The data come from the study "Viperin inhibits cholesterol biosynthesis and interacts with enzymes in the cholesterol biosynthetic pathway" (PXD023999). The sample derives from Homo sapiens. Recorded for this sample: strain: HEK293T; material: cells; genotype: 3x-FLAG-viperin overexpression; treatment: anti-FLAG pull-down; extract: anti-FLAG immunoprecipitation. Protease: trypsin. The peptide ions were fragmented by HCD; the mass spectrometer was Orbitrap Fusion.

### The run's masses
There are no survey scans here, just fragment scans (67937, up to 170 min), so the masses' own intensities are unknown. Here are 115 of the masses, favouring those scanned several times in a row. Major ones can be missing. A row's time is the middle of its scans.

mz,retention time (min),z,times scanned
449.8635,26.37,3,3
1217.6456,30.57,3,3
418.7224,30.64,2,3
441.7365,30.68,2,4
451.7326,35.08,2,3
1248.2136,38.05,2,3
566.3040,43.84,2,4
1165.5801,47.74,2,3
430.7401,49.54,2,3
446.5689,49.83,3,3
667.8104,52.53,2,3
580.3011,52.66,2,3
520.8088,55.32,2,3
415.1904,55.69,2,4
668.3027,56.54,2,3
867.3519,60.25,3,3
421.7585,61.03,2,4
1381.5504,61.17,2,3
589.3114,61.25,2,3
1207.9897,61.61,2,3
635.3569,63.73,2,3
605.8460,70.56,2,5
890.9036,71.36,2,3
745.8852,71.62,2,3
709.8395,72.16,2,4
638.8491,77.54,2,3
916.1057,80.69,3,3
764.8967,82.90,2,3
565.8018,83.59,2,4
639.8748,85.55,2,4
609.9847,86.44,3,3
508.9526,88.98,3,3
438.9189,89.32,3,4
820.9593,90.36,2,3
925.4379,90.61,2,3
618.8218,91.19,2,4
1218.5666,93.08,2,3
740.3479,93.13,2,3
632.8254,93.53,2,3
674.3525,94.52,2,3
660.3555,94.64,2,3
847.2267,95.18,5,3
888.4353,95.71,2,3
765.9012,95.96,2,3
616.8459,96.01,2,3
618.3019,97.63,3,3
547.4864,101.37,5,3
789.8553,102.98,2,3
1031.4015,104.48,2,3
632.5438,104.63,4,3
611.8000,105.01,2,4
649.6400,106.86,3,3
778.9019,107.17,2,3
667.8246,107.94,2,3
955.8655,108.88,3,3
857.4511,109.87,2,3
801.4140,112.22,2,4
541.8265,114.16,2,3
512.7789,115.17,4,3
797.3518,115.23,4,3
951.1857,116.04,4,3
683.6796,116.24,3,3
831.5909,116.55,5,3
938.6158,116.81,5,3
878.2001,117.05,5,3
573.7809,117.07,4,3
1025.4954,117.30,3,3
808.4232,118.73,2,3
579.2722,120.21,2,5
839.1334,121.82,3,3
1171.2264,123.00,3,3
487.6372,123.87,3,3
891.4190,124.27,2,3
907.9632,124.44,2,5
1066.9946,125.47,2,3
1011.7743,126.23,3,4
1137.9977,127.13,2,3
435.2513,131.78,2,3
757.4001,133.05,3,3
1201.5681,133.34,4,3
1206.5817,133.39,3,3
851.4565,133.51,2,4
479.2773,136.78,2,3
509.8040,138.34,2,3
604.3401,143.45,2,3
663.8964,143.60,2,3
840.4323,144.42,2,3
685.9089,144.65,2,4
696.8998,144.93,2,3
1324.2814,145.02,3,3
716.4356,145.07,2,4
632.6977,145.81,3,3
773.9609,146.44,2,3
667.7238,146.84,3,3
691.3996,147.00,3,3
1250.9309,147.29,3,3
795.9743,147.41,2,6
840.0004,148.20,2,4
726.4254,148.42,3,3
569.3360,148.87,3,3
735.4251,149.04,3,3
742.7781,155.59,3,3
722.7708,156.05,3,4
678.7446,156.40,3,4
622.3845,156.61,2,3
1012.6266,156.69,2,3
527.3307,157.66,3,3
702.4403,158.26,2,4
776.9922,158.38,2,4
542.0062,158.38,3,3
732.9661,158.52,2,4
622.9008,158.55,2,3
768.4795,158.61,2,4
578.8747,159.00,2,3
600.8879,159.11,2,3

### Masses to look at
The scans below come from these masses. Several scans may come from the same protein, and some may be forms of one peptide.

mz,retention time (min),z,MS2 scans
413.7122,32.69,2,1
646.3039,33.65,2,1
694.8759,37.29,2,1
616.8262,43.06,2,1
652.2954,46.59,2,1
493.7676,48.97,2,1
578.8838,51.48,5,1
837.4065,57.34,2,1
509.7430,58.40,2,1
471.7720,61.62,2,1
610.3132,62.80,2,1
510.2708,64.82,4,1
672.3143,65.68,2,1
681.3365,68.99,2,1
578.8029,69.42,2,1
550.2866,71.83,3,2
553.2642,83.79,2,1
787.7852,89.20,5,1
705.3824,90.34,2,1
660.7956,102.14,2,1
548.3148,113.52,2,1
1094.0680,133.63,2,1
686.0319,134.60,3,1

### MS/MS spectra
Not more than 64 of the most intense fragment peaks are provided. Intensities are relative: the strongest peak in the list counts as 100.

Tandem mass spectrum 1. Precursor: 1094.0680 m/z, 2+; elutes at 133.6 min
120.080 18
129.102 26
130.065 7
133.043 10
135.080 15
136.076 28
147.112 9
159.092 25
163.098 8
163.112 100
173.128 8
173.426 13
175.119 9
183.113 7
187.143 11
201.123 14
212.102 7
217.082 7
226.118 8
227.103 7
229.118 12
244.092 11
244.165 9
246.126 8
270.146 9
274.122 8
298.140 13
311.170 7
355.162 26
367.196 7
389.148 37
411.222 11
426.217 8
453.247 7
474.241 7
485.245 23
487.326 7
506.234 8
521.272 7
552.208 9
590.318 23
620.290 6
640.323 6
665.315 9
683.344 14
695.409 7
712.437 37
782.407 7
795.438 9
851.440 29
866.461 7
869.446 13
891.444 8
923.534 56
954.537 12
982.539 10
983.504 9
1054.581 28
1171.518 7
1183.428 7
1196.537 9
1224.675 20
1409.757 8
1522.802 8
Possible identities:
#1 LDC(cam)IYLNAGIMPNPQLNIK | 99%
Protein: 3-keto-steroid reductase/17-beta-hydroxysteroid dehydrogenase 7 (HSD17B7, P56937)
Assigned peaks:
120.080 18 ?
129.102 26 y1-H2O
130.065 7 ?
133.043 10 immonium C(cam)
135.080 15 ?
136.076 28 immonium Y
147.112 9 y1
159.092 25 ?
163.098 8 ?
163.112 100 ?
173.128 8 ?
173.426 13 ?
175.119 9 ?
183.113 7 ?
187.143 11 ?
201.123 14 a2
212.102 7 ?
217.082 7 ?
226.118 8 ?
227.103 7 ?
229.118 12 b2
244.092 11 ?
244.165 9 ?
246.126 8 ?
270.146 9 ?
274.122 8 ?
298.140 13 ?
311.170 7 ?
355.162 26 ?
367.196 7 ?
389.148 37 b3
411.222 11 ?
426.217 8 ?
453.247 7 internal NPQL
474.241 7 ?
485.245 23 ?
487.326 7 y4
506.234 8 ?
521.272 7 ?
552.208 9 internal DC(cam)IY
590.318 23 ?
620.290 6 ?
640.323 6 ?
665.315 9 ?
683.344 14 ?
695.409 7 y6-NH3
712.437 37 y6
782.407 7 ?
795.438 9 ?
851.440 29 ?
866.461 7 ?
869.446 13 ?
891.444 8 ?
923.534 56 y8
954.537 12 ?
982.539 10 ?
983.504 9 ?
1054.581 28 y9
1171.518 7 ?
1183.428 7 ?
1196.537 9 ?
1224.675 20 y11
1409.757 8 y13
1522.802 8 ?

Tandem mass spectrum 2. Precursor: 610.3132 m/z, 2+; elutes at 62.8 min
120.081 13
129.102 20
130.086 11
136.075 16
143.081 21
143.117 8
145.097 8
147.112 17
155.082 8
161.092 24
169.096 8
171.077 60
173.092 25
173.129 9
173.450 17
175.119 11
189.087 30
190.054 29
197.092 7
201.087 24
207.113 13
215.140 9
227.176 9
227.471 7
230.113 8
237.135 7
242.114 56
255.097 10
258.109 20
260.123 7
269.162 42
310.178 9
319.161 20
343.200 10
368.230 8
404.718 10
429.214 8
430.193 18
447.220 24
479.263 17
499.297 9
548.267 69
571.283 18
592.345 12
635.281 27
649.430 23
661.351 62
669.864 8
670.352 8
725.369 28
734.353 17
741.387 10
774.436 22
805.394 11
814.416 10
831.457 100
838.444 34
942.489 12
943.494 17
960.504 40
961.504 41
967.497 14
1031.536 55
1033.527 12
Possible identities:
#1 STAEGLLTQGDK | 99%
Protein: 3-keto-steroid reductase/17-beta-hydroxysteroid dehydrogenase 7 (HSD17B7, P56937)
Assigned peaks:
120.081 13 ?
129.102 20 y1-H2O
130.086 11 y1-NH3
136.075 16 ?
143.081 21 ?
143.117 8 ?
145.097 8 internal TA-CO
147.112 17 y1
155.082 8 internal TA-H2O
161.092 24 a2
169.096 8 ?
171.077 60 b2-H2O
173.092 25 internal TA
173.129 9 ?
173.450 17 ?
175.119 11 ?
189.087 30 b2
190.054 29 ?
197.092 7 ?
201.087 24 internal AE
207.113 13 ?
215.140 9 internal LT
227.176 9 internal LL
227.471 7 ?
230.113 8 internal TQ
237.135 7 ?
242.114 56 b3-H2O
255.097 10 ?
258.109 20 internal AEG
260.123 7 b3
269.162 42 ?
310.178 9 ?
319.161 20 y3
343.200 10 internal LTQ
368.230 8 ?
404.718 10 ?
429.214 8 ?
430.193 18 y4-NH3
447.220 24 y4
479.263 17 ?
499.297 9 ?
548.267 69 y5
571.283 18 ?
592.345 12 ?
635.281 27 ?
649.430 23 ?
661.351 62 y6
669.864 8 ?
670.352 8 ?
725.369 28 ?
734.353 17 ?
741.387 10 ?
774.436 22 y7
805.394 11 ?
814.416 10 ?
831.457 100 y8
838.444 34 ?
942.489 12 y9-H2O
943.494 17 ?
960.504 40 y9
961.504 41 y9 13C
967.497 14 ?
1031.536 55 y10
1033.527 12 ?

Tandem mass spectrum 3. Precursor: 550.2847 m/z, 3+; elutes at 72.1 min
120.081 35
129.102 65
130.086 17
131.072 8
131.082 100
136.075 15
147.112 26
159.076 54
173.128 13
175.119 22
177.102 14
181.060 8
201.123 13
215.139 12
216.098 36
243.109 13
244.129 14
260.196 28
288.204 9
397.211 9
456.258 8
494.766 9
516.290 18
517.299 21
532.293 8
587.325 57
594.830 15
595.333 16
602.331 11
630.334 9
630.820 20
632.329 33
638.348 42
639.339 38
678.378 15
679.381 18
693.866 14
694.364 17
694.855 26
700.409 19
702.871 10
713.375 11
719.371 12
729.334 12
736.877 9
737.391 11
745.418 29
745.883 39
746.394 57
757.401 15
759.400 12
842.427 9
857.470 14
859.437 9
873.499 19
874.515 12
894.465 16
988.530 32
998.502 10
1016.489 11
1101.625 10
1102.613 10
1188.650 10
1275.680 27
Possible identities:
#1 SASQSSLDKLDQELK | 99%
Protein: C-Jun-amino-terminal kinase-interacting protein 4 (SPAG9, O60271)
Assigned peaks:
120.081 35 ?
129.102 65 y1-H2O
130.086 17 y1-NH3
131.072 8 ?
131.082 100 a2
136.075 15 ?
147.112 26 y1
159.076 54 b2
173.128 13 internal SL-CO
175.119 22 ?
177.102 14 ?
181.060 8 ?
201.123 13 internal SL
215.139 12 ?
216.098 36 internal SQ
243.109 13 ?
244.129 14 internal DK
260.196 28 y2
288.204 9 ?
397.211 9 ?
456.258 8 ?
494.766 9 y8²⁺
516.290 18 ?
517.299 21 y4
532.293 8 ?
587.325 57 ?
594.830 15 y10²⁺
595.333 16 y10²⁺ 13C
602.331 11 ?
630.334 9 ?
630.820 20 ?
632.329 33 y5
638.348 42 y11²⁺
639.339 38 ?
678.378 15 ?
679.381 18 ?
693.866 14 y12-NH3²⁺
694.364 17 y12-NH3²⁺ 13C
694.855 26 ?
700.409 19 ?
702.871 10 ?
713.375 11 ?
719.371 12 ?
729.334 12 ?
736.877 9 y13-H2O²⁺
737.391 11 ?
745.418 29 y6
745.883 39 y13²⁺
746.394 57 ?
757.401 15 ?
759.400 12 ?
842.427 9 ?
857.470 14 ?
859.437 9 ?
873.499 19 y7
874.515 12 ?
894.465 16 ?
988.530 32 y8
998.502 10 ?
1016.489 11 ?
1101.625 10 y9
1102.613 10 ?
1188.650 10 y10
1275.680 27 y11

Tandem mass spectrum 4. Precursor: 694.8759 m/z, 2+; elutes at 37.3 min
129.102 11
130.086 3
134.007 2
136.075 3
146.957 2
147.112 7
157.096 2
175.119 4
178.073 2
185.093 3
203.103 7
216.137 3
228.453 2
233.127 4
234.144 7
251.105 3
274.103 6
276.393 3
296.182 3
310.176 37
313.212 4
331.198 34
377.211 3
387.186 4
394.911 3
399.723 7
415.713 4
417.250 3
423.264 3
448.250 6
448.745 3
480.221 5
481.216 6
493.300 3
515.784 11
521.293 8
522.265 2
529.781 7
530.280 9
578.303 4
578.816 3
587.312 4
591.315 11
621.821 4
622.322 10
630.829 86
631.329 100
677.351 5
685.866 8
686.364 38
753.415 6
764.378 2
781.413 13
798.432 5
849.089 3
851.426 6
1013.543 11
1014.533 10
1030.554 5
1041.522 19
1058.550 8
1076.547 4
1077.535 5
Possible identities:
#1 RRPQPYPYPSK | 99%
Protein: Thioredoxin-related transmembrane protein 1 (TMX1, Q9H3N1)
Assigned peaks:
129.102 11 y1-H2O
130.086 3 y1-NH3
134.007 2 ?
136.075 3 immonium Y
146.957 2 ?
147.112 7 y1
157.096 2 ?
175.119 4 ?
178.073 2 ?
185.093 3 ?
203.103 7 ?
216.137 3 y2-H2O
228.453 2 ?
233.127 4 ?
234.144 7 y2
251.105 3 ?
274.103 6 ?
276.393 3 ?
296.182 3 b2-NH3
310.176 37 ?
313.212 4 b2
331.198 34 y3
377.211 3 ?
387.186 4 ?
394.911 3 ?
399.723 7 b6²⁺
415.713 4 ?
417.250 3 ?
423.264 3 ?
448.250 6 b7²⁺
448.745 3 ?
480.221 5 ?
481.216 6 ?
493.300 3 ?
515.784 11 ?
521.293 8 b4-NH3
522.265 2 ?
529.781 7 b8²⁺
530.280 9 b8²⁺ 13C
578.303 4 b9²⁺
578.816 3 ?
587.312 4 ?
591.315 11 y5
621.821 4 b10²⁺
622.322 10 ?
630.829 86 ?
631.329 100 ?
677.351 5 ?
685.866 8 precursor-H2O²⁺
686.364 38 precursor-NH3²⁺
753.415 6 ?
764.378 2 ?
781.413 13 b6-NH3
798.432 5 b6
849.089 3 ?
851.426 6 y7
1013.543 11 ?
1014.533 10 ?
1030.554 5 a8
1041.522 19 b8-NH3
1058.550 8 b8
1076.547 4 y9
1077.535 5 ?

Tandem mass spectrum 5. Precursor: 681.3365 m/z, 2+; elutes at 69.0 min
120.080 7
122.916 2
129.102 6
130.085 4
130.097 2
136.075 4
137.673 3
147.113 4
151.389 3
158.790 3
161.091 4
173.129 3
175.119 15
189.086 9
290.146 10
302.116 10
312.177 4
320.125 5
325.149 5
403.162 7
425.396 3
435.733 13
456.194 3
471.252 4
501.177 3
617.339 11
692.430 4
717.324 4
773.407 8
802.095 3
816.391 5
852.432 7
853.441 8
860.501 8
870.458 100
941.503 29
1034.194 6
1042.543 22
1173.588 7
Possible identities:
#1 TSMTAPSNFLHR | 99%
Protein: Inactive hydroxysteroid dehydrogenase-like protein 1 (HSDL1, Q3SXM5)
Assigned peaks:
120.080 7 immonium F
122.916 2 ?
129.102 6 ?
130.085 4 ?
130.097 2 ?
136.075 4 ?
137.673 3 ?
147.113 4 ?
151.389 3 ?
158.790 3 ?
161.091 4 a2
173.129 3 ?
175.119 15 y1
189.086 9 b2
290.146 10 ?
302.116 10 b3-H2O
312.177 4 y2
320.125 5 b3
325.149 5 ?
403.162 7 b4-H2O
425.396 3 ?
435.733 13 y7²⁺
456.194 3 ?
471.252 4 y8²⁺
501.177 3 ?
617.339 11 ?
692.430 4 ?
717.324 4 ?
773.407 8 y6
802.095 3 ?
816.391 5 ?
852.432 7 ?
853.441 8 y7-NH3
860.501 8 ?
870.458 100 y7
941.503 29 y8
1034.194 6 ?
1042.543 22 y9
1173.588 7 y10

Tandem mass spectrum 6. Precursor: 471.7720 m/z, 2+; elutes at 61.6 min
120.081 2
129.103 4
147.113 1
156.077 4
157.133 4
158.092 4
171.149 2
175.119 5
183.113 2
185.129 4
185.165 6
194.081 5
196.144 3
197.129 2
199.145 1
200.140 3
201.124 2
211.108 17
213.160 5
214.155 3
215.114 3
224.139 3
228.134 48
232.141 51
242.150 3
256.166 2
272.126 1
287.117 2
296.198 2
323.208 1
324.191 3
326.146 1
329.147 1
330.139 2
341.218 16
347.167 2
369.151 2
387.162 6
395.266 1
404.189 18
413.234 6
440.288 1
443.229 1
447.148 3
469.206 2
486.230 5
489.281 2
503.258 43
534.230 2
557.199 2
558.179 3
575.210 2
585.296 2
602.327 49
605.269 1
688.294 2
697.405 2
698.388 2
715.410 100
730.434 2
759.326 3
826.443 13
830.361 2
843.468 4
Possible identities:
#1 VQLVVGDGR | 99%
Protein: Protein-L-isoaspartate(D-aspartate) O-methyltransferase (PCMT1, P22061)
Assigned peaks:
120.081 2 ?
129.103 4 ?
147.113 1 ?
156.077 4 ?
157.133 4 ?
158.092 4 y1-NH3
171.149 2 internal VV-CO
175.119 5 y1
183.113 2 ?
185.129 4 ?
185.165 6 internal LV-CO
194.081 5 ?
196.144 3 ?
197.129 2 ?
199.145 1 internal VV
200.140 3 a2
201.124 2 ?
211.108 17 b2-NH3
213.160 5 internal LV
214.155 3 internal QL-CO
215.114 3 y2-NH3
224.139 3 ?
228.134 48 b2
232.141 51 y2
242.150 3 internal QL
256.166 2 internal VVG
272.126 1 internal VGD
287.117 2 ?
296.198 2 ?
323.208 1 b3-H2O
324.191 3 b3-NH3
326.146 1 ?
329.147 1 internal VGDG
330.139 2 y3-NH3
341.218 16 b3
347.167 2 y3
369.151 2 ?
387.162 6 y4-NH3
395.266 1 ?
404.189 18 y4
413.234 6 y8-H2O²⁺
440.288 1 b4
443.229 1 ?
447.148 3 ?
469.206 2 ?
486.230 5 y5-NH3
489.281 2 ?
503.258 43 y5
534.230 2 ?
557.199 2 ?
558.179 3 ?
575.210 2 ?
585.296 2 y6-NH3
602.327 49 y6
605.269 1 ?
688.294 2 ?
697.405 2 y7-H2O
698.388 2 y7-NH3
715.410 100 y7
730.434 2 ?
759.326 3 ?
826.443 13 y8-NH3
830.361 2 ?
843.468 4 y8

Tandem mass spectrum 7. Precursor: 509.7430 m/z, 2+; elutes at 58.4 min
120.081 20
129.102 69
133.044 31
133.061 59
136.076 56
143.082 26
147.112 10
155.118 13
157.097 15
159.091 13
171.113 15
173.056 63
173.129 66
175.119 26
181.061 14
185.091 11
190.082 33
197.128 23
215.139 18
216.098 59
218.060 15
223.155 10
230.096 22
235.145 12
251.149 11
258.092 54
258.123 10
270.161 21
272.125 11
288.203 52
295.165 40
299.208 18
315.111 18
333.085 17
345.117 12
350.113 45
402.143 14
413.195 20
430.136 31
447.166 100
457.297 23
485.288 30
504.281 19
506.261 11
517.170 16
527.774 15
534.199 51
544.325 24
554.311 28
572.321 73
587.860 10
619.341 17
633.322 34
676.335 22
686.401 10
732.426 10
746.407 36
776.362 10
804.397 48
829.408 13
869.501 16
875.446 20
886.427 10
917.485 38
Possible identities:
#1 KVAWSPC(cam)GN | 99%
Protein: Probable cytosolic iron-sulfur protein assembly protein CIAO1 (CIAO1, O76071)
Assigned peaks:
120.081 20 ?
129.102 69 ?
133.044 31 immonium C(cam)
133.061 59 y1
136.076 56 ?
143.082 26 ?
147.112 10 ?
155.118 13 ?
157.097 15 ?
159.091 13 immonium W
171.113 15 ?
173.056 63 y2-NH3
173.129 66 ?
175.119 26 ?
181.061 14 ?
185.091 11 ?
190.082 33 y2
197.128 23 ?
215.139 18 ?
216.098 59 ?
218.060 15 ?
223.155 10 ?
230.096 22 ?
235.145 12 ?
251.149 11 ?
258.092 54 ?
258.123 10 ?
270.161 21 ?
272.125 11 ?
288.203 52 ?
295.165 40 ?
299.208 18 b3
315.111 18 internal PC(cam)G
333.085 17 y3-NH3
345.117 12 ?
350.113 45 y3
402.143 14 internal SPC(cam)G
413.195 20 ?
430.136 31 y4-NH3
447.166 100 y4
457.297 23 ?
485.288 30 b4
504.281 19 ?
506.261 11 ?
517.170 16 y5-NH3
527.774 15 ?
534.199 51 y5
544.325 24 a5
554.311 28 b5-H2O
572.321 73 b5
587.860 10 ?
619.341 17 ?
633.322 34 ?
676.335 22 ?
686.401 10 ?
732.426 10 ?
746.407 36 ?
776.362 10 ?
804.397 48 ?
829.408 13 b7
869.501 16 ?
875.446 20 ?
886.427 10 b8
917.485 38 ?

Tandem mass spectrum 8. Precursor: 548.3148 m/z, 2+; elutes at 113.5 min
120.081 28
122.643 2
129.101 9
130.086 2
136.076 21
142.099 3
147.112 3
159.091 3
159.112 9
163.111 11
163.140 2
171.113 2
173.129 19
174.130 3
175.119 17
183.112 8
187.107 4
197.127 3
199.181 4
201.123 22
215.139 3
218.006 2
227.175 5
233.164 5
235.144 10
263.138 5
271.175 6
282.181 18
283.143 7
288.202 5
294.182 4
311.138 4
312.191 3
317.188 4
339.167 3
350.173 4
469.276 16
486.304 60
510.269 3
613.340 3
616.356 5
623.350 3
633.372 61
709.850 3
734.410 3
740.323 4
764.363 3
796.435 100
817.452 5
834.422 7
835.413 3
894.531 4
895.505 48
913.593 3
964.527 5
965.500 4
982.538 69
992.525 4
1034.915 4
Possible identities:
#1 ISVYFPTLR | 99%
Protein: RNA polymerase I-specific transcription initiation factor RRN3 (RRN3, Q9NYV6) (or a close relative)
Assigned peaks:
120.081 28 immonium F
122.643 2 ?
129.101 9 ?
130.086 2 ?
136.076 21 immonium Y
142.099 3 ?
147.112 3 ?
159.091 3 ?
159.112 9 internal SV-CO
163.111 11 ?
163.140 2 ?
171.113 2 ?
173.129 19 a2
174.130 3 a2 13C
175.119 17 y1
183.112 8 b2-H2O
187.107 4 internal SV
197.127 3 internal TL-H2O
199.181 4 ?
201.123 22 b2
215.139 3 internal TL
218.006 2 ?
227.175 5 ?
233.164 5 ?
235.144 10 y4-NH3²⁺
263.138 5 internal VY
271.175 6 y2-NH3
282.181 18 b3-H2O
283.143 7 internal YF-CO
288.202 5 y2
294.182 4 internal PTL-H2O
311.138 4 internal YF
312.191 3 internal PTL
317.188 4 y5²⁺
339.167 3 ?
350.173 4 internal SVY
469.276 16 y4-NH3
486.304 60 y4
510.269 3 ?
613.340 3 ?
616.356 5 ?
623.350 3 ?
633.372 61 y5
709.850 3 ?
734.410 3 ?
740.323 4 ?
764.363 3 ?
796.435 100 y6
817.452 5 ?
834.422 7 ?
835.413 3 ?
894.531 4 ?
895.505 48 y7
913.593 3 ?
964.527 5 y8-H2O
965.500 4 y8-NH3
982.538 69 y8
992.525 4 ?
1034.915 4 ?

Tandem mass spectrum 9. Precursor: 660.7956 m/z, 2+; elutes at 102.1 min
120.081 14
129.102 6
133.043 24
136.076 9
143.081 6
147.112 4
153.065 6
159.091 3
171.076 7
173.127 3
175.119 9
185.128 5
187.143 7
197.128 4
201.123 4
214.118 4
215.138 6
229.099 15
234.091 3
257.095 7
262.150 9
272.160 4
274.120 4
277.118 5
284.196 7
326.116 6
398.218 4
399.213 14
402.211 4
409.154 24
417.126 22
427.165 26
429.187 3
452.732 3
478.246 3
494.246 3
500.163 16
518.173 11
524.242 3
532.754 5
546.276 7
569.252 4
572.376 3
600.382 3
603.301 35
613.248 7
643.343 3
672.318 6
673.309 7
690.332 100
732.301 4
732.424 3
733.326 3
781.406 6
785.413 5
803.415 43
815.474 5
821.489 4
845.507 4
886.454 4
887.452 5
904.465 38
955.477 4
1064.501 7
Possible identities:
#1 C(pyrocam)IC(cam)TLSGFHSR | 75%
#2 none of these | 25%
Protein: Probable cytosolic iron-sulfur protein assembly protein CIAO1 (CIAO1, O76071), if the peptide is right
Assigned peaks:
120.081 14 immonium F
129.102 6 ?
133.043 24 immonium C(cam)
136.076 9 ?
143.081 6 ?
147.112 4 ?
153.065 6 ?
159.091 3 ?
171.076 7 ?
173.127 3 internal LS-CO
175.119 9 y1
185.128 5 ?
187.143 7 internal TL-CO
197.128 4 internal TL-H2O
201.123 4 internal LS
214.118 4 ?
215.138 6 internal TL
229.099 15 a2
234.091 3 ?
257.095 7 b2
262.150 9 y2
272.160 4 ?
274.120 4 internal IC(cam)
277.118 5 ?
284.196 7 ?
326.116 6 ?
398.218 4 ?
399.213 14 y3
402.211 4 y7²⁺
409.154 24 ?
417.126 22 b3
427.165 26 ?
429.187 3 internal SGFH
452.732 3 y8²⁺
478.246 3 ?
494.246 3 ?
500.163 16 b4-H2O
518.173 11 b4
524.242 3 y9-NH3²⁺
532.754 5 y9²⁺
546.276 7 y4
569.252 4 ?
572.376 3 ?
600.382 3 ?
603.301 35 y5
613.248 7 b5-H2O
643.343 3 ?
672.318 6 y6-H2O
673.309 7 y6-NH3
690.332 100 y6
732.301 4 ?
732.424 3 ?
733.326 3 ?
781.406 6 ?
785.413 5 y7-H2O
803.415 43 y7
815.474 5 ?
821.489 4 ?
845.507 4 ?
886.454 4 y8-H2O
887.452 5 ?
904.465 38 y8
955.477 4 ?
1064.501 7 y9

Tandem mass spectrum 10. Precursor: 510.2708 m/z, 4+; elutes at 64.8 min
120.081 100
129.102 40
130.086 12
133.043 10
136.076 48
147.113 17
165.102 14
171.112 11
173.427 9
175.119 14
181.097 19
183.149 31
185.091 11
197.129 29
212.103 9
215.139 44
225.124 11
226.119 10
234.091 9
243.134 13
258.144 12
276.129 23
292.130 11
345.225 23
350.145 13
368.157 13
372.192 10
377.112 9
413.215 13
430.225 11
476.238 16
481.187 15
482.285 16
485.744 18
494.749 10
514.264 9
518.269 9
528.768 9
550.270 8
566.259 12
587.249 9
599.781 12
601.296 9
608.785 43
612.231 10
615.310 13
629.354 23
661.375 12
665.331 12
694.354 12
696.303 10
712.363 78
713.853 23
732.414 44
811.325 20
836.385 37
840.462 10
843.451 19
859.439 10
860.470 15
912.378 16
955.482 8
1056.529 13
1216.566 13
Possible identities: not identified

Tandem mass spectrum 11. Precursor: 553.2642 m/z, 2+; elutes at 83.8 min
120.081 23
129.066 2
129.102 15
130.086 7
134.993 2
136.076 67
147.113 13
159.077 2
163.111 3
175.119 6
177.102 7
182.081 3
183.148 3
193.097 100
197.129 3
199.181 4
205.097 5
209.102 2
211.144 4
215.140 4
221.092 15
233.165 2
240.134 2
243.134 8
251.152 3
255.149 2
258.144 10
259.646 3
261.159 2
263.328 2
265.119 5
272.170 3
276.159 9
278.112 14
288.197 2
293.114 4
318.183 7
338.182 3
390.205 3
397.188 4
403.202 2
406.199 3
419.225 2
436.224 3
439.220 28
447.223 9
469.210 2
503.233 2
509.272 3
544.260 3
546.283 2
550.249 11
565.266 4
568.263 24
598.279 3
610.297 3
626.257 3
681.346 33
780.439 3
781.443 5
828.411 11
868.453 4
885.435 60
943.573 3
Possible identities:
#1 GYGFIEYEK | 99%
Protein: Poly(U)-binding-splicing factor PUF60 (PUF60, Q9UHX1)
Assigned peaks:
120.081 23 immonium F
129.066 2 ?
129.102 15 y1-H2O
130.086 7 y1-NH3
134.993 2 ?
136.076 67 immonium Y
147.113 13 y1
159.077 2 ?
163.111 3 ?
175.119 6 ?
177.102 7 internal GF-CO
182.081 3 ?
183.148 3 ?
193.097 100 a2
197.129 3 ?
199.181 4 ?
205.097 5 internal GF
209.102 2 ?
211.144 4 ?
215.140 4 internal IE-CO
221.092 15 b2
233.165 2 internal FI-CO
240.134 2 ?
243.134 8 internal IE
251.152 3 ?
255.149 2 ?
258.144 10 y2-H2O
259.646 3 ?
261.159 2 internal FI
263.328 2 ?
265.119 5 internal EY-CO
272.170 3 ?
276.159 9 y2
278.112 14 b3
288.197 2 ?
293.114 4 internal EY
318.183 7 internal GFI
338.182 3 ?
390.205 3 internal FIE
397.188 4 ?
403.202 2 ?
406.199 3 y6-NH3²⁺
419.225 2 ?
436.224 3 ?
439.220 28 y3
447.223 9 internal GFIE
469.210 2 ?
503.233 2 ?
509.272 3 ?
544.260 3 precursor-H2O²⁺
546.283 2 ?
550.249 11 y4-H2O
565.266 4 ?
568.263 24 y4
598.279 3 ?
610.297 3 ?
626.257 3 ?
681.346 33 y5
780.439 3 ?
781.443 5 ?
828.411 11 y6
868.453 4 ?
885.435 60 y7
943.573 3 ?

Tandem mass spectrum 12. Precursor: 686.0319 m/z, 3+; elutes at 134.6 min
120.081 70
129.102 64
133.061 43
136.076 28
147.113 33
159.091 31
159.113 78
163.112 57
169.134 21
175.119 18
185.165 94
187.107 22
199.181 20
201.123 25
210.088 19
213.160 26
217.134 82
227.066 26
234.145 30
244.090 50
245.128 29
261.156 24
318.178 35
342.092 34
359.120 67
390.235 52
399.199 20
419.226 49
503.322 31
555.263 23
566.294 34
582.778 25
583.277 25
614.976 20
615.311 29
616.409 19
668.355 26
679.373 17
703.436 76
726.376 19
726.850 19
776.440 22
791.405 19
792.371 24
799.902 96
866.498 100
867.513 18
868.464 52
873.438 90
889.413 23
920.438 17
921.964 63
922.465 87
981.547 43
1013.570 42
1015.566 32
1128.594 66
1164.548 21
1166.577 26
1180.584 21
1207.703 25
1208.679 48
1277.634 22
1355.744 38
Possible identities:
#1 GTSASTPVFGGILSLINEHR | 90%
Protein: Tripeptidyl-peptidase 1 (TPP1, O14773)
Assigned peaks:
120.081 70 immonium F
129.102 64 ?
133.061 43 ?
136.076 28 ?
147.113 33 ?
159.091 31 ?
159.113 78 ?
163.112 57 ?
169.134 21 ?
175.119 18 y1
185.165 94 ?
187.107 22 ?
199.181 20 ?
201.123 25 ?
210.088 19 ?
213.160 26 ?
217.134 82 ?
227.066 26 ?
234.145 30 ?
244.090 50 ?
245.128 29 ?
261.156 24 ?
318.178 35 ?
342.092 34 ?
359.120 67 ?
390.235 52 ?
399.199 20 ?
419.226 49 ?
503.322 31 ?
555.263 23 y4
566.294 34 ?
582.778 25 ?
583.277 25 ?
614.976 20 ?
615.311 29 ?
616.409 19 ?
668.355 26 y5
679.373 17 ?
703.436 76 ?
726.376 19 ?
726.850 19 ?
776.440 22 y14²⁺
791.405 19 ?
792.371 24 ?
799.902 96 ?
866.498 100 ?
867.513 18 ?
868.464 52 y7
873.438 90 ?
889.413 23 ?
920.438 17 ?
921.964 63 ?
922.465 87 ?
981.547 43 y8
1013.570 42 ?
1015.566 32 ?
1128.594 66 ?
1164.548 21 ?
1166.577 26 ?
1180.584 21 ?
1207.703 25 ?
1208.679 48 y11
1277.634 22 ?
1355.744 38 y12
Likely interfering peptide: VLPFFERPDFQLFTGNK, 3+, precursor 685.69. Ions: 147.113 y1, 213.160 b2, 261.156 y2, 318.178 y3, 419.226 y4, 566.294 y5, 679.373 y6

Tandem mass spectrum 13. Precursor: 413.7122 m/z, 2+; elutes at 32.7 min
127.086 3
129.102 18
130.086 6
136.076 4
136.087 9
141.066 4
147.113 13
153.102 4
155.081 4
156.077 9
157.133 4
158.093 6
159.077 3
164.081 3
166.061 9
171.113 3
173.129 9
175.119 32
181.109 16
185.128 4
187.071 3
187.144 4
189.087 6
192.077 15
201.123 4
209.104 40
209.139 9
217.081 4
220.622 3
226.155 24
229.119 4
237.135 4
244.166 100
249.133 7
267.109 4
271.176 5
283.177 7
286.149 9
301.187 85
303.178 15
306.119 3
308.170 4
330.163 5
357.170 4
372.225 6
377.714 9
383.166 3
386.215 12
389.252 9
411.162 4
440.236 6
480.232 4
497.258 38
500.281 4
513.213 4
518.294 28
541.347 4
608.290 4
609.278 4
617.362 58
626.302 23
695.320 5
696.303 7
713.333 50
Possible identities:
#1 LSEGHQR | 99%
Protein: Probable cytosolic iron-sulfur protein assembly protein CIAO1 (CIAO1, O76071)
Assigned peaks:
127.086 3 ?
129.102 18 ?
130.086 6 ?
136.076 4 ?
136.087 9 ?
141.066 4 ?
147.113 13 ?
153.102 4 ?
155.081 4 ?
156.077 9 ?
157.133 4 ?
158.093 6 y1-NH3
159.077 3 ?
164.081 3 ?
166.061 9 ?
171.113 3 ?
173.129 9 a2
175.119 32 y1
181.109 16 ?
185.128 4 ?
187.071 3 ?
187.144 4 ?
189.087 6 ?
192.077 15 ?
201.123 4 b2
209.104 40 ?
209.139 9 ?
217.081 4 ?
220.622 3 ?
226.155 24 ?
229.119 4 ?
237.135 4 ?
244.166 100 ?
249.133 7 y4²⁺
267.109 4 ?
271.176 5 ?
283.177 7 ?
286.149 9 y2-NH3
301.187 85 ?
303.178 15 y2
306.119 3 ?
308.170 4 ?
330.163 5 b3
357.170 4 y6²⁺
372.225 6 ?
377.714 9 ?
383.166 3 ?
386.215 12 ?
389.252 9 ?
411.162 4 internal SEGH
440.236 6 y3
480.232 4 y4-NH3
497.258 38 y4
500.281 4 ?
513.213 4 ?
518.294 28 ?
541.347 4 ?
608.290 4 y5-H2O
609.278 4 y5-NH3
617.362 58 ?
626.302 23 y5
695.320 5 y6-H2O
696.303 7 y6-NH3
713.333 50 y6

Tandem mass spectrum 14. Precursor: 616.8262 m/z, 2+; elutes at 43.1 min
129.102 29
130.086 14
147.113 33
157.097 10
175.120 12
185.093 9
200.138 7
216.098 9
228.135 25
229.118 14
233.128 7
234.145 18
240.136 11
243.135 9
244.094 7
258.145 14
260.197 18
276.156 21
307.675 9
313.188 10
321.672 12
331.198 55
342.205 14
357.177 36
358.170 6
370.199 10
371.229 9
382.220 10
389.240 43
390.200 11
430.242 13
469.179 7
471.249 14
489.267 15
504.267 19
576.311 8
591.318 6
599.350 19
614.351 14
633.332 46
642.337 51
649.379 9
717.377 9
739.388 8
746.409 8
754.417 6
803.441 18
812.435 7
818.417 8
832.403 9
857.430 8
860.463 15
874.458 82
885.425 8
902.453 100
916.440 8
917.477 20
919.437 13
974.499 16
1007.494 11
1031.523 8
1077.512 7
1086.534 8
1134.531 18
Against scan 4, this peptide measures about 156.10 Da lighter. Recurring here: that scan's y1, y2, y3 and y5. Shifted by that mass, divided by the ion's charge: that scan's b6 to 642.337 (b5 here), b6²⁺ to 321.672 (b5²⁺ here), b7²⁺ to 370.199 (b6²⁺ here), b8 to 902.453 (b7 here).
Possible identities:
#1 RPQPYPYPSK | 99%
Protein: Thioredoxin-related transmembrane protein 1 (TMX1, Q9H3N1)
Assigned peaks:
129.102 29 y1-H2O
130.086 14 y1-NH3
147.113 33 y1
157.097 10 ?
175.120 12 ?
185.093 9 ?
200.138 7 ?
216.098 9 ?
228.135 25 ?
229.118 14 ?
233.128 7 ?
234.145 18 y2
240.136 11 ?
243.135 9 ?
244.094 7 ?
258.145 14 ?
260.197 18 ?
276.156 21 ?
307.675 9 ?
313.188 10 y3-H2O
321.672 12 b5²⁺
331.198 55 y3
342.205 14 ?
357.177 36 ?
358.170 6 ?
370.199 10 b6²⁺
371.229 9 ?
382.220 10 b3
389.240 43 ?
390.200 11 ?
430.242 13 ?
469.179 7 ?
471.249 14 ?
489.267 15 ?
504.267 19 ?
576.311 8 ?
591.318 6 y5
599.350 19 ?
614.351 14 ?
633.332 46 ?
642.337 51 b5
649.379 9 ?
717.377 9 ?
739.388 8 b6
746.409 8 ?
754.417 6 ?
803.441 18 ?
812.435 7 ?
818.417 8 ?
832.403 9 ?
857.430 8 ?
860.463 15 ?
874.458 82 a7
885.425 8 b7-NH3
902.453 100 b7
916.440 8 ?
917.477 20 ?
919.437 13 ?
974.499 16 ?
1007.494 11 ?
1031.523 8 ?
1077.512 7 ?
1086.534 8 b9
1134.531 18 ?
Likely interfering peptide: VGGTSDVEVNEK, 2+, precursor 617.30. Ions: 157.097 b2, 276.156 y2, 390.200 y3, 489.267 y4, 717.377 y6, 832.403 y7, 919.437 y8, 1077.512 y10, 1134.531 y11

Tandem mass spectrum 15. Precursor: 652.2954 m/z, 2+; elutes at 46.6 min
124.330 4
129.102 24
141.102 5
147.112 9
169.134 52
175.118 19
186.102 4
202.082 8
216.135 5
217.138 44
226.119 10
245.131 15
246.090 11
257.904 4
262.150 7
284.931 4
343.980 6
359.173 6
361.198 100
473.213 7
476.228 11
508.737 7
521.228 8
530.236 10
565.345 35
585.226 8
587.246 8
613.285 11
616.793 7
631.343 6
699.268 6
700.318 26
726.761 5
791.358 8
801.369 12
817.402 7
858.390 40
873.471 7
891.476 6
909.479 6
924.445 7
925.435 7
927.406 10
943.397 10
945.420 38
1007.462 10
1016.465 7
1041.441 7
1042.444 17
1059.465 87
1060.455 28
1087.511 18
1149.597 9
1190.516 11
Possible identities:
#1 LMNSGTSHDWR | 99%
Protein: Transcription initiation factor TFIID subunit 2 (TAF2, Q6P1X5)
Assigned peaks:
124.330 4 ?
129.102 24 ?
141.102 5 ?
147.112 9 ?
169.134 52 ?
175.118 19 y1
186.102 4 ?
202.082 8 internal NS
216.135 5 ?
217.138 44 a2
226.119 10 ?
245.131 15 b2
246.090 11 internal MN
257.904 4 ?
262.150 7 ?
284.931 4 ?
343.980 6 ?
359.173 6 b3
361.198 100 y2
473.213 7 y8²⁺
476.228 11 y3
508.737 7 ?
521.228 8 y9-H2O²⁺
530.236 10 y9²⁺
565.345 35 ?
585.226 8 ?
587.246 8 b6-NH3
613.285 11 y4
616.793 7 ?
631.343 6 ?
699.268 6 ?
700.318 26 y5
726.761 5 ?
791.358 8 ?
801.369 12 y6
817.402 7 ?
858.390 40 y7
873.471 7 ?
891.476 6 ?
909.479 6 ?
924.445 7 ?
925.435 7 ?
927.406 10 y8-H2O
943.397 10 b9
945.420 38 y8
1007.462 10 ?
1016.465 7 ?
1041.441 7 y9-H2O
1042.444 17 y9-NH3
1059.465 87 y9
1060.455 28 ?
1087.511 18 ?
1149.597 9 ?
1190.516 11 y10

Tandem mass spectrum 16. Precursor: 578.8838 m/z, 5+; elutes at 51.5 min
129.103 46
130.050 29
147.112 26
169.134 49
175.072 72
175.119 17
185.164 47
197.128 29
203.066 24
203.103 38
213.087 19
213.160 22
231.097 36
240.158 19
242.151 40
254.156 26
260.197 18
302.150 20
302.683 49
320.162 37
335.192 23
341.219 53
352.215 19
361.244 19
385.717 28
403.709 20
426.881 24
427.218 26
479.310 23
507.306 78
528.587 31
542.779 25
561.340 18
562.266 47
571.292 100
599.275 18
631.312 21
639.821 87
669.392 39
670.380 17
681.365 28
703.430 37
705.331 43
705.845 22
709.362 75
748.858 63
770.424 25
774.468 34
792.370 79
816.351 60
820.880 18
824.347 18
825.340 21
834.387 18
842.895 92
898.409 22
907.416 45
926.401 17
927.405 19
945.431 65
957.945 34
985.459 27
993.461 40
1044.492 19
Possible identities:
#1 DSPGRPVPVATETSSMHGANETPSGRPR | 99%
Protein: Transforming acidic coiled-coil-containing protein 3 (TACC3, Q9Y6A5)
Assigned peaks:
129.103 46 ?
130.050 29 ?
147.112 26 ?
169.134 49 internal PV-CO
175.072 72 a2
175.119 17 y1
185.164 47 ?
197.128 29 internal PV
203.066 24 b2
203.103 38 internal TE-CO
213.087 19 internal TE-H2O
213.160 22 ?
231.097 36 internal TE
240.158 19 ?
242.151 40 ?
254.156 26 ?
260.197 18 ?
302.150 20 ?
302.683 49 ?
320.162 37 ?
335.192 23 y6²⁺
341.219 53 ?
352.215 19 ?
361.244 19 ?
385.717 28 y7²⁺
403.709 20 b8²⁺
426.881 24 y12³⁺
427.218 26 y12³⁺ 13C
479.310 23 ?
507.306 78 internal PGRPV
528.587 31 y15³⁺
542.779 25 y10²⁺
561.340 18 ?
562.266 47 y16³⁺
571.292 100 y11²⁺
599.275 18 ?
631.312 21 y12-NH3²⁺
639.821 87 y12²⁺
669.392 39 ?
670.380 17 ?
681.365 28 a7
703.430 37 ?
705.331 43 y13²⁺
705.845 22 ?
709.362 75 b7
748.858 63 y14²⁺
770.424 25 y7
774.468 34 ?
792.370 79 y15²⁺
816.351 60 ?
820.880 18 ?
824.347 18 ?
825.340 21 ?
834.387 18 y16-NH3²⁺
842.895 92 y16²⁺
898.409 22 y17-H2O²⁺
907.416 45 y17²⁺
926.401 17 ?
927.405 19 ?
945.431 65 ?
957.945 34 y18²⁺
985.459 27 ?
993.461 40 y19²⁺
1044.492 19 ?

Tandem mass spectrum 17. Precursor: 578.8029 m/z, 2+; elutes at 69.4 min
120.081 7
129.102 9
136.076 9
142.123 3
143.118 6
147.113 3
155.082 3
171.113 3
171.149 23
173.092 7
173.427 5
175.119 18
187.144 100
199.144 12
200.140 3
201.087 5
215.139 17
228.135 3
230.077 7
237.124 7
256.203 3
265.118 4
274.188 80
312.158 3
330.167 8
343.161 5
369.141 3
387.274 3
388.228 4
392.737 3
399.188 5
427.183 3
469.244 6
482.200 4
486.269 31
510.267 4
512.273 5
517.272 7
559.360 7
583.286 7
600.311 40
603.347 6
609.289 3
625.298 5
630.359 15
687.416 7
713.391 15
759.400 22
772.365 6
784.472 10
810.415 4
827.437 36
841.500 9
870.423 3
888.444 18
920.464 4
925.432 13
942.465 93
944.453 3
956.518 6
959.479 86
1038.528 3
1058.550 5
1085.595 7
Possible identities:
#1 TLDNLNPDVR | 99%
Protein: Transcription initiation factor TFIID subunit 2 (TAF2, Q6P1X5)
Assigned peaks:
120.081 7 ?
129.102 9 ?
136.076 9 ?
142.123 3 ?
143.118 6 ?
147.113 3 ?
155.082 3 ?
171.113 3 ?
171.149 23 ?
173.092 7 ?
173.427 5 ?
175.119 18 y1
187.144 100 a2
199.144 12 ?
200.140 3 internal NL-CO
201.087 5 ?
215.139 17 b2
228.135 3 internal NL
230.077 7 internal DN
237.124 7 ?
256.203 3 ?
265.118 4 ?
274.188 80 y2
312.158 3 b3-H2O
330.167 8 b3
343.161 5 internal LDN
369.141 3 ?
387.274 3 ?
388.228 4 ?
392.737 3 ?
399.188 5 ?
427.183 3 b4-NH3
469.244 6 y4-NH3
482.200 4 ?
486.269 31 y4
510.267 4 ?
512.273 5 ?
517.272 7 ?
559.360 7 ?
583.286 7 y5-NH3
600.311 40 y5
603.347 6 ?
609.289 3 ?
625.298 5 ?
630.359 15 ?
687.416 7 ?
713.391 15 y6
759.400 22 ?
772.365 6 ?
784.472 10 ?
810.415 4 y7-NH3
827.437 36 y7
841.500 9 ?
870.423 3 ?
888.444 18 ?
920.464 4 ?
925.432 13 y8-NH3
942.465 93 y8
944.453 3 ?
956.518 6 ?
959.479 86 ?
1038.528 3 y9-NH3
1058.550 5 ?
1085.595 7 ?

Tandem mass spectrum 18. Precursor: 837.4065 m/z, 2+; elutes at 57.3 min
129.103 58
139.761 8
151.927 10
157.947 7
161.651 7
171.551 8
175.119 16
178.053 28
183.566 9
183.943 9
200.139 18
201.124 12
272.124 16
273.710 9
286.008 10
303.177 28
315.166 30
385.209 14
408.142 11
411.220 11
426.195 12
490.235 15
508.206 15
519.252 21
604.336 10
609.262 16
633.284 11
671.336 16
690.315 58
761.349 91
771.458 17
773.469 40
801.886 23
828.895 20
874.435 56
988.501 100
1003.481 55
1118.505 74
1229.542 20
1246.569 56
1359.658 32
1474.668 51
Possible identities:
#1 AKDLQDELAGNSEQR | 99%
Protein: Structural maintenance of chromosomes protein 3 (SMC3, Q9UQE7)
Assigned peaks:
129.103 58 ?
139.761 8 ?
151.927 10 ?
157.947 7 ?
161.651 7 ?
171.551 8 ?
175.119 16 y1
178.053 28 ?
183.566 9 ?
183.943 9 ?
200.139 18 b2
201.124 12 ?
272.124 16 ?
273.710 9 ?
286.008 10 ?
303.177 28 y2
315.166 30 b3
385.209 14 ?
408.142 11 ?
411.220 11 b4-NH3
426.195 12 ?
490.235 15 ?
508.206 15 ?
519.252 21 y4
604.336 10 ?
609.262 16 ?
633.284 11 ?
671.336 16 b6
690.315 58 y6
761.349 91 y7
771.458 17 ?
773.469 40 ?
801.886 23 y14²⁺
828.895 20 precursor-NH3²⁺
874.435 56 y8
988.501 100 ?
1003.481 55 y9
1118.505 74 y10
1229.542 20 y11-NH3
1246.569 56 y11
1359.658 32 y12
1474.668 51 y13

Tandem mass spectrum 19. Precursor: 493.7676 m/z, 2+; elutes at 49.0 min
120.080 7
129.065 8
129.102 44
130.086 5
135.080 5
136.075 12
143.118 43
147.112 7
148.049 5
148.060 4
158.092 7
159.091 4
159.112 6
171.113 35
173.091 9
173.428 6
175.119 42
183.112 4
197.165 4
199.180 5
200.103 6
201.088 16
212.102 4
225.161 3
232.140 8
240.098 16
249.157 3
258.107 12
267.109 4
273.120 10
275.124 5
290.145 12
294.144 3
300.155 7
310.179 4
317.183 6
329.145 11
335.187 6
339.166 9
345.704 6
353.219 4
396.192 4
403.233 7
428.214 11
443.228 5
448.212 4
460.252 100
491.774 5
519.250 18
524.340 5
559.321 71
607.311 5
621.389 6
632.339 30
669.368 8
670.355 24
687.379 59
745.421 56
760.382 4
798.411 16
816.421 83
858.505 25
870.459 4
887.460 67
Possible identities:
#1 VAEQVGIDR | 99%
Protein: Phosphatidylinositol-binding clathrin assembly protein (PICALM, Q13492)
Assigned peaks:
120.080 7 ?
129.065 8 ?
129.102 44 ?
130.086 5 ?
135.080 5 ?
136.075 12 ?
143.118 43 a2
147.112 7 ?
148.049 5 ?
148.060 4 ?
158.092 7 y1-NH3
159.091 4 ?
159.112 6 ?
171.113 35 b2
173.091 9 internal AE-CO
173.428 6 ?
175.119 42 y1
183.112 4 ?
197.165 4 ?
199.180 5 ?
200.103 6 ?
201.088 16 internal AE
212.102 4 ?
225.161 3 ?
232.140 8 ?
240.098 16 internal EQ-H2O
249.157 3 ?
258.107 12 internal EQ
267.109 4 ?
273.120 10 y2-NH3
275.124 5 ?
290.145 12 y2
294.144 3 ?
300.155 7 b3
310.179 4 ?
317.183 6 ?
329.145 11 internal AEQ
335.187 6 y6-H2O²⁺
339.166 9 ?
345.704 6 ?
353.219 4 ?
396.192 4 ?
403.233 7 y3
428.214 11 b4
443.228 5 y4-NH3
448.212 4 ?
460.252 100 y4
491.774 5 ?
519.250 18 ?
524.340 5 ?
559.321 71 y5
607.311 5 ?
621.389 6 ?
632.339 30 ?
669.368 8 y6-H2O
670.355 24 y6-NH3
687.379 59 y6
745.421 56 ?
760.382 4 ?
798.411 16 y7-H2O
816.421 83 y7
858.505 25 ?
870.459 4 ?
887.460 67 y8

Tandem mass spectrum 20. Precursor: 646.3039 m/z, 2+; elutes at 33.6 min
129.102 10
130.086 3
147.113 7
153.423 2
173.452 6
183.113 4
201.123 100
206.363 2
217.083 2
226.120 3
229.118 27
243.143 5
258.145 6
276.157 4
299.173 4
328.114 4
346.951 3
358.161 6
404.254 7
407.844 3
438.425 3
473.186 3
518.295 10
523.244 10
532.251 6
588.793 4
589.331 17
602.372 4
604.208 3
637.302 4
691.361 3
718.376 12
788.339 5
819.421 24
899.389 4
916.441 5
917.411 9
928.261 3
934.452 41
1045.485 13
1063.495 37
Possible identities:
#1 DLEDTEANKEK | 99%
Protein: Structural maintenance of chromosomes protein 3 (SMC3, Q9UQE7)
Assigned peaks:
129.102 10 y1-H2O
130.086 3 y1-NH3
147.113 7 y1
153.423 2 ?
173.452 6 ?
183.113 4 ?
201.123 100 a2
206.363 2 ?
217.083 2 internal DT
226.120 3 ?
229.118 27 b2
243.143 5 ?
258.145 6 y2-H2O
276.157 4 y2
299.173 4 ?
328.114 4 ?
346.951 3 ?
358.161 6 b3
404.254 7 y3
407.844 3 ?
438.425 3 ?
473.186 3 b4
518.295 10 y4
523.244 10 y9-H2O²⁺
532.251 6 y9²⁺
588.793 4 y10²⁺
589.331 17 y5
602.372 4 ?
604.208 3 ?
637.302 4 precursor-H2O²⁺
691.361 3 ?
718.376 12 y6
788.339 5 ?
819.421 24 y7
899.389 4 ?
916.441 5 y8-H2O
917.411 9 y8-NH3
928.261 3 ?
934.452 41 y8
1045.485 13 y9-H2O
1063.495 37 y9

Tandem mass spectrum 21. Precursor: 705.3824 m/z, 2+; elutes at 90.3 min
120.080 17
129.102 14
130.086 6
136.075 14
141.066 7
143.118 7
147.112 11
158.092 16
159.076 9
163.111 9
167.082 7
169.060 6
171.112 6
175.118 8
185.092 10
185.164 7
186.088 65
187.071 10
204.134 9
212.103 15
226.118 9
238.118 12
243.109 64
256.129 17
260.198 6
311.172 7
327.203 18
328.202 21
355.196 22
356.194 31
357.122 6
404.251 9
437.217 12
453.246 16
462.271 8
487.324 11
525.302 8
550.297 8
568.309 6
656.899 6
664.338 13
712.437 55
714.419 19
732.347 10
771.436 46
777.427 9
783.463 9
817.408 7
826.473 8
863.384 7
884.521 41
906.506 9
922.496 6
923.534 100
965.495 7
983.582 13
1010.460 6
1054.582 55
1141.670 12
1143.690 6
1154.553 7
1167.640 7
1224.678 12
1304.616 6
Compared with scan 1, the neutral mass is about 777.37 Da lighter. Shared peaks include that scan's y1, y4, y6, y8, y9 and y11.
Possible identities:
#1 NAGIMPNPQLNIK | 99%
Protein: 3-keto-steroid reductase/17-beta-hydroxysteroid dehydrogenase 7 (HSD17B7, P56937)
Assigned peaks:
120.080 17 ?
129.102 14 y1-H2O
130.086 6 y1-NH3
136.075 14 ?
141.066 7 ?
143.118 7 internal GI-CO
147.112 11 y1
158.092 16 a2
159.076 9 ?
163.111 9 ?
167.082 7 ?
169.060 6 b2-NH3
171.112 6 internal GI
175.118 8 ?
185.092 10 ?
185.164 7 ?
186.088 65 b2
187.071 10 ?
204.134 9 ?
212.103 15 internal PN
226.118 9 internal PQ
238.118 12 ?
243.109 64 b3
256.129 17 ?
260.198 6 y2
311.172 7 ?
327.203 18 ?
328.202 21 ?
355.196 22 ?
356.194 31 b4
357.122 6 ?
404.251 9 ?
437.217 12 internal PNPQ
453.246 16 internal NPQL
462.271 8 y8²⁺
487.324 11 y4
525.302 8 ?
550.297 8 internal PNPQL
568.309 6 ?
656.899 6 ?
664.338 13 internal PNPQLN
712.437 55 y6
714.419 19 ?
732.347 10 ?
771.436 46 ?
777.427 9 ?
783.463 9 ?
817.408 7 ?
826.473 8 y7
863.384 7 ?
884.521 41 ?
906.506 9 y8-NH3
922.496 6 ?
923.534 100 y8
965.495 7 ?
983.582 13 ?
1010.460 6 ?
1054.582 55 y9
1141.670 12 ?
1143.690 6 ?
1154.553 7 ?
1167.640 7 ?
1224.678 12 y11
1304.616 6 ?

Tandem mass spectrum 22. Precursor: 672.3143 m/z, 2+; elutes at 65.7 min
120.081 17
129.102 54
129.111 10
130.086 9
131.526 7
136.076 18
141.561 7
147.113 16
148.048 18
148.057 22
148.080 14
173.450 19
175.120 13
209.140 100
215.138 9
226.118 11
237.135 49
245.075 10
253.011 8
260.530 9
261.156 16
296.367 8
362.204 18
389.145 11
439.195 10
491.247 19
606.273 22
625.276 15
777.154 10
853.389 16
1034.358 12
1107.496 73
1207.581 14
Possible identities:
#1 HVSDWLDETNK | 99%
Protein: Spermatid perinuclear RNA-binding protein (STRBP, Q96SI9)
Assigned peaks:
120.081 17 ?
129.102 54 y1-H2O
129.111 10 ?
130.086 9 y1-NH3
131.526 7 ?
136.076 18 ?
141.561 7 ?
147.113 16 y1
148.048 18 ?
148.057 22 ?
148.080 14 ?
173.450 19 ?
175.120 13 ?
209.140 100 a2
215.138 9 ?
226.118 11 ?
237.135 49 b2
245.075 10 internal DE
253.011 8 ?
260.530 9 ?
261.156 16 y2
296.367 8 ?
362.204 18 y3
389.145 11 internal SDW
439.195 10 b4
491.247 19 y4
606.273 22 y5
625.276 15 b5
777.154 10 ?
853.389 16 b7
1034.358 12 ?
1107.496 73 y9
1207.581 14 ?

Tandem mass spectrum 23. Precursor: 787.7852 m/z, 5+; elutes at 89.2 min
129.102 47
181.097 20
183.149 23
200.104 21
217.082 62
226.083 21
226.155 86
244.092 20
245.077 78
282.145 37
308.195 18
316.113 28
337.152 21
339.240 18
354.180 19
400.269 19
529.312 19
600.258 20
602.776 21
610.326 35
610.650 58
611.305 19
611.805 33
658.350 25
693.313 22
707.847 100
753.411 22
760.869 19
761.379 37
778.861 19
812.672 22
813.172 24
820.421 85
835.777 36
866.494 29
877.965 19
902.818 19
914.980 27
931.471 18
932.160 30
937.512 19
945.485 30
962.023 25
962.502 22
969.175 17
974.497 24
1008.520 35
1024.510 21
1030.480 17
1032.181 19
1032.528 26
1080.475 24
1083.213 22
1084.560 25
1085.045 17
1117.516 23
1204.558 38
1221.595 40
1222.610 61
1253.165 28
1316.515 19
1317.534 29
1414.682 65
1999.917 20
Possible identities: no confident match

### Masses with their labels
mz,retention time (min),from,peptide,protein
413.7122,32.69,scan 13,LSEGHQR,CIAO1
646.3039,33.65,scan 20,DLEDTEANKEK,SMC3
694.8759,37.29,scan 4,RRPQPYPYPSK,TMX1
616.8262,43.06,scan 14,RPQPYPYPSK,TMX1
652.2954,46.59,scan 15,LMNSGTSHDWR,TAF2
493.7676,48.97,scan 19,VAEQVGIDR,PICALM
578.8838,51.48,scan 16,DSPGRPVPVATETSSMHGANETPSGRPR,TACC3
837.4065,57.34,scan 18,AKDLQDELAGNSEQR,SMC3
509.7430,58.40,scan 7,KVAWSPC(cam)GN,CIAO1
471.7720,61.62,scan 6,VQLVVGDGR,PCMT1
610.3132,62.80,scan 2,STAEGLLTQGDK,HSD17B7
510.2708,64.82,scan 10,no label,-
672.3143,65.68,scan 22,HVSDWLDETNK,STRBP
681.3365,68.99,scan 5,TSMTAPSNFLHR,HSDL1
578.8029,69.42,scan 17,TLDNLNPDVR,TAF2
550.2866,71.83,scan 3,SASQSSLDKLDQELK,SPAG9
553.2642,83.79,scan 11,GYGFIEYEK,PUF60
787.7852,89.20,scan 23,no label,-
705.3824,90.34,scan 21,NAGIMPNPQLNIK,HSD17B7
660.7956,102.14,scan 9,C(pyrocam)IC(cam)TLSGFHSR (uncertain),"CIAO1, if the peptide is right"
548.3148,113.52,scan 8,ISVYFPTLR,RRN3 (or a close relative)
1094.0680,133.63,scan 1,LDC(cam)IYLNAGIMPNPQLNIK,HSD17B7
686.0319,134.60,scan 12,GTSASTPVFGGILSLINEHR,TPP1

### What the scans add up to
- Scans 1, 2 and 21: 3 peptides of 3-keto-steroid reductase/17-beta-hydroxysteroid dehydrogenase 7 (HSD17B7, P56937). These scans cover residues 84-102 and 118-129 of its 341 residues.
- Scans 4 and 14: 2 peptides of Thioredoxin-related transmembrane protein 1 (TMX1, Q9H3N1). These scans cover residues 212-222 of its 280 residues.
- Scans 7 and 13: 2 peptides of Probable cytosolic iron-sulfur protein assembly protein CIAO1 (CIAO1, O76071). These scans cover residues 56-62 and 66-74 of its 339 residues. Scan 9 may belong here too.
- Scans 15 and 17: 2 peptides of Transcription initiation factor TFIID subunit 2 (TAF2, Q6P1X5). These scans cover residues 818-827 and 956-966 of its 1199 residues.
- Scans 18 and 20: 2 peptides of Structural maintenance of chromosomes protein 3 (SMC3, Q9UQE7). These scans cover residues 309-323 and 419-429 of its 1217 residues.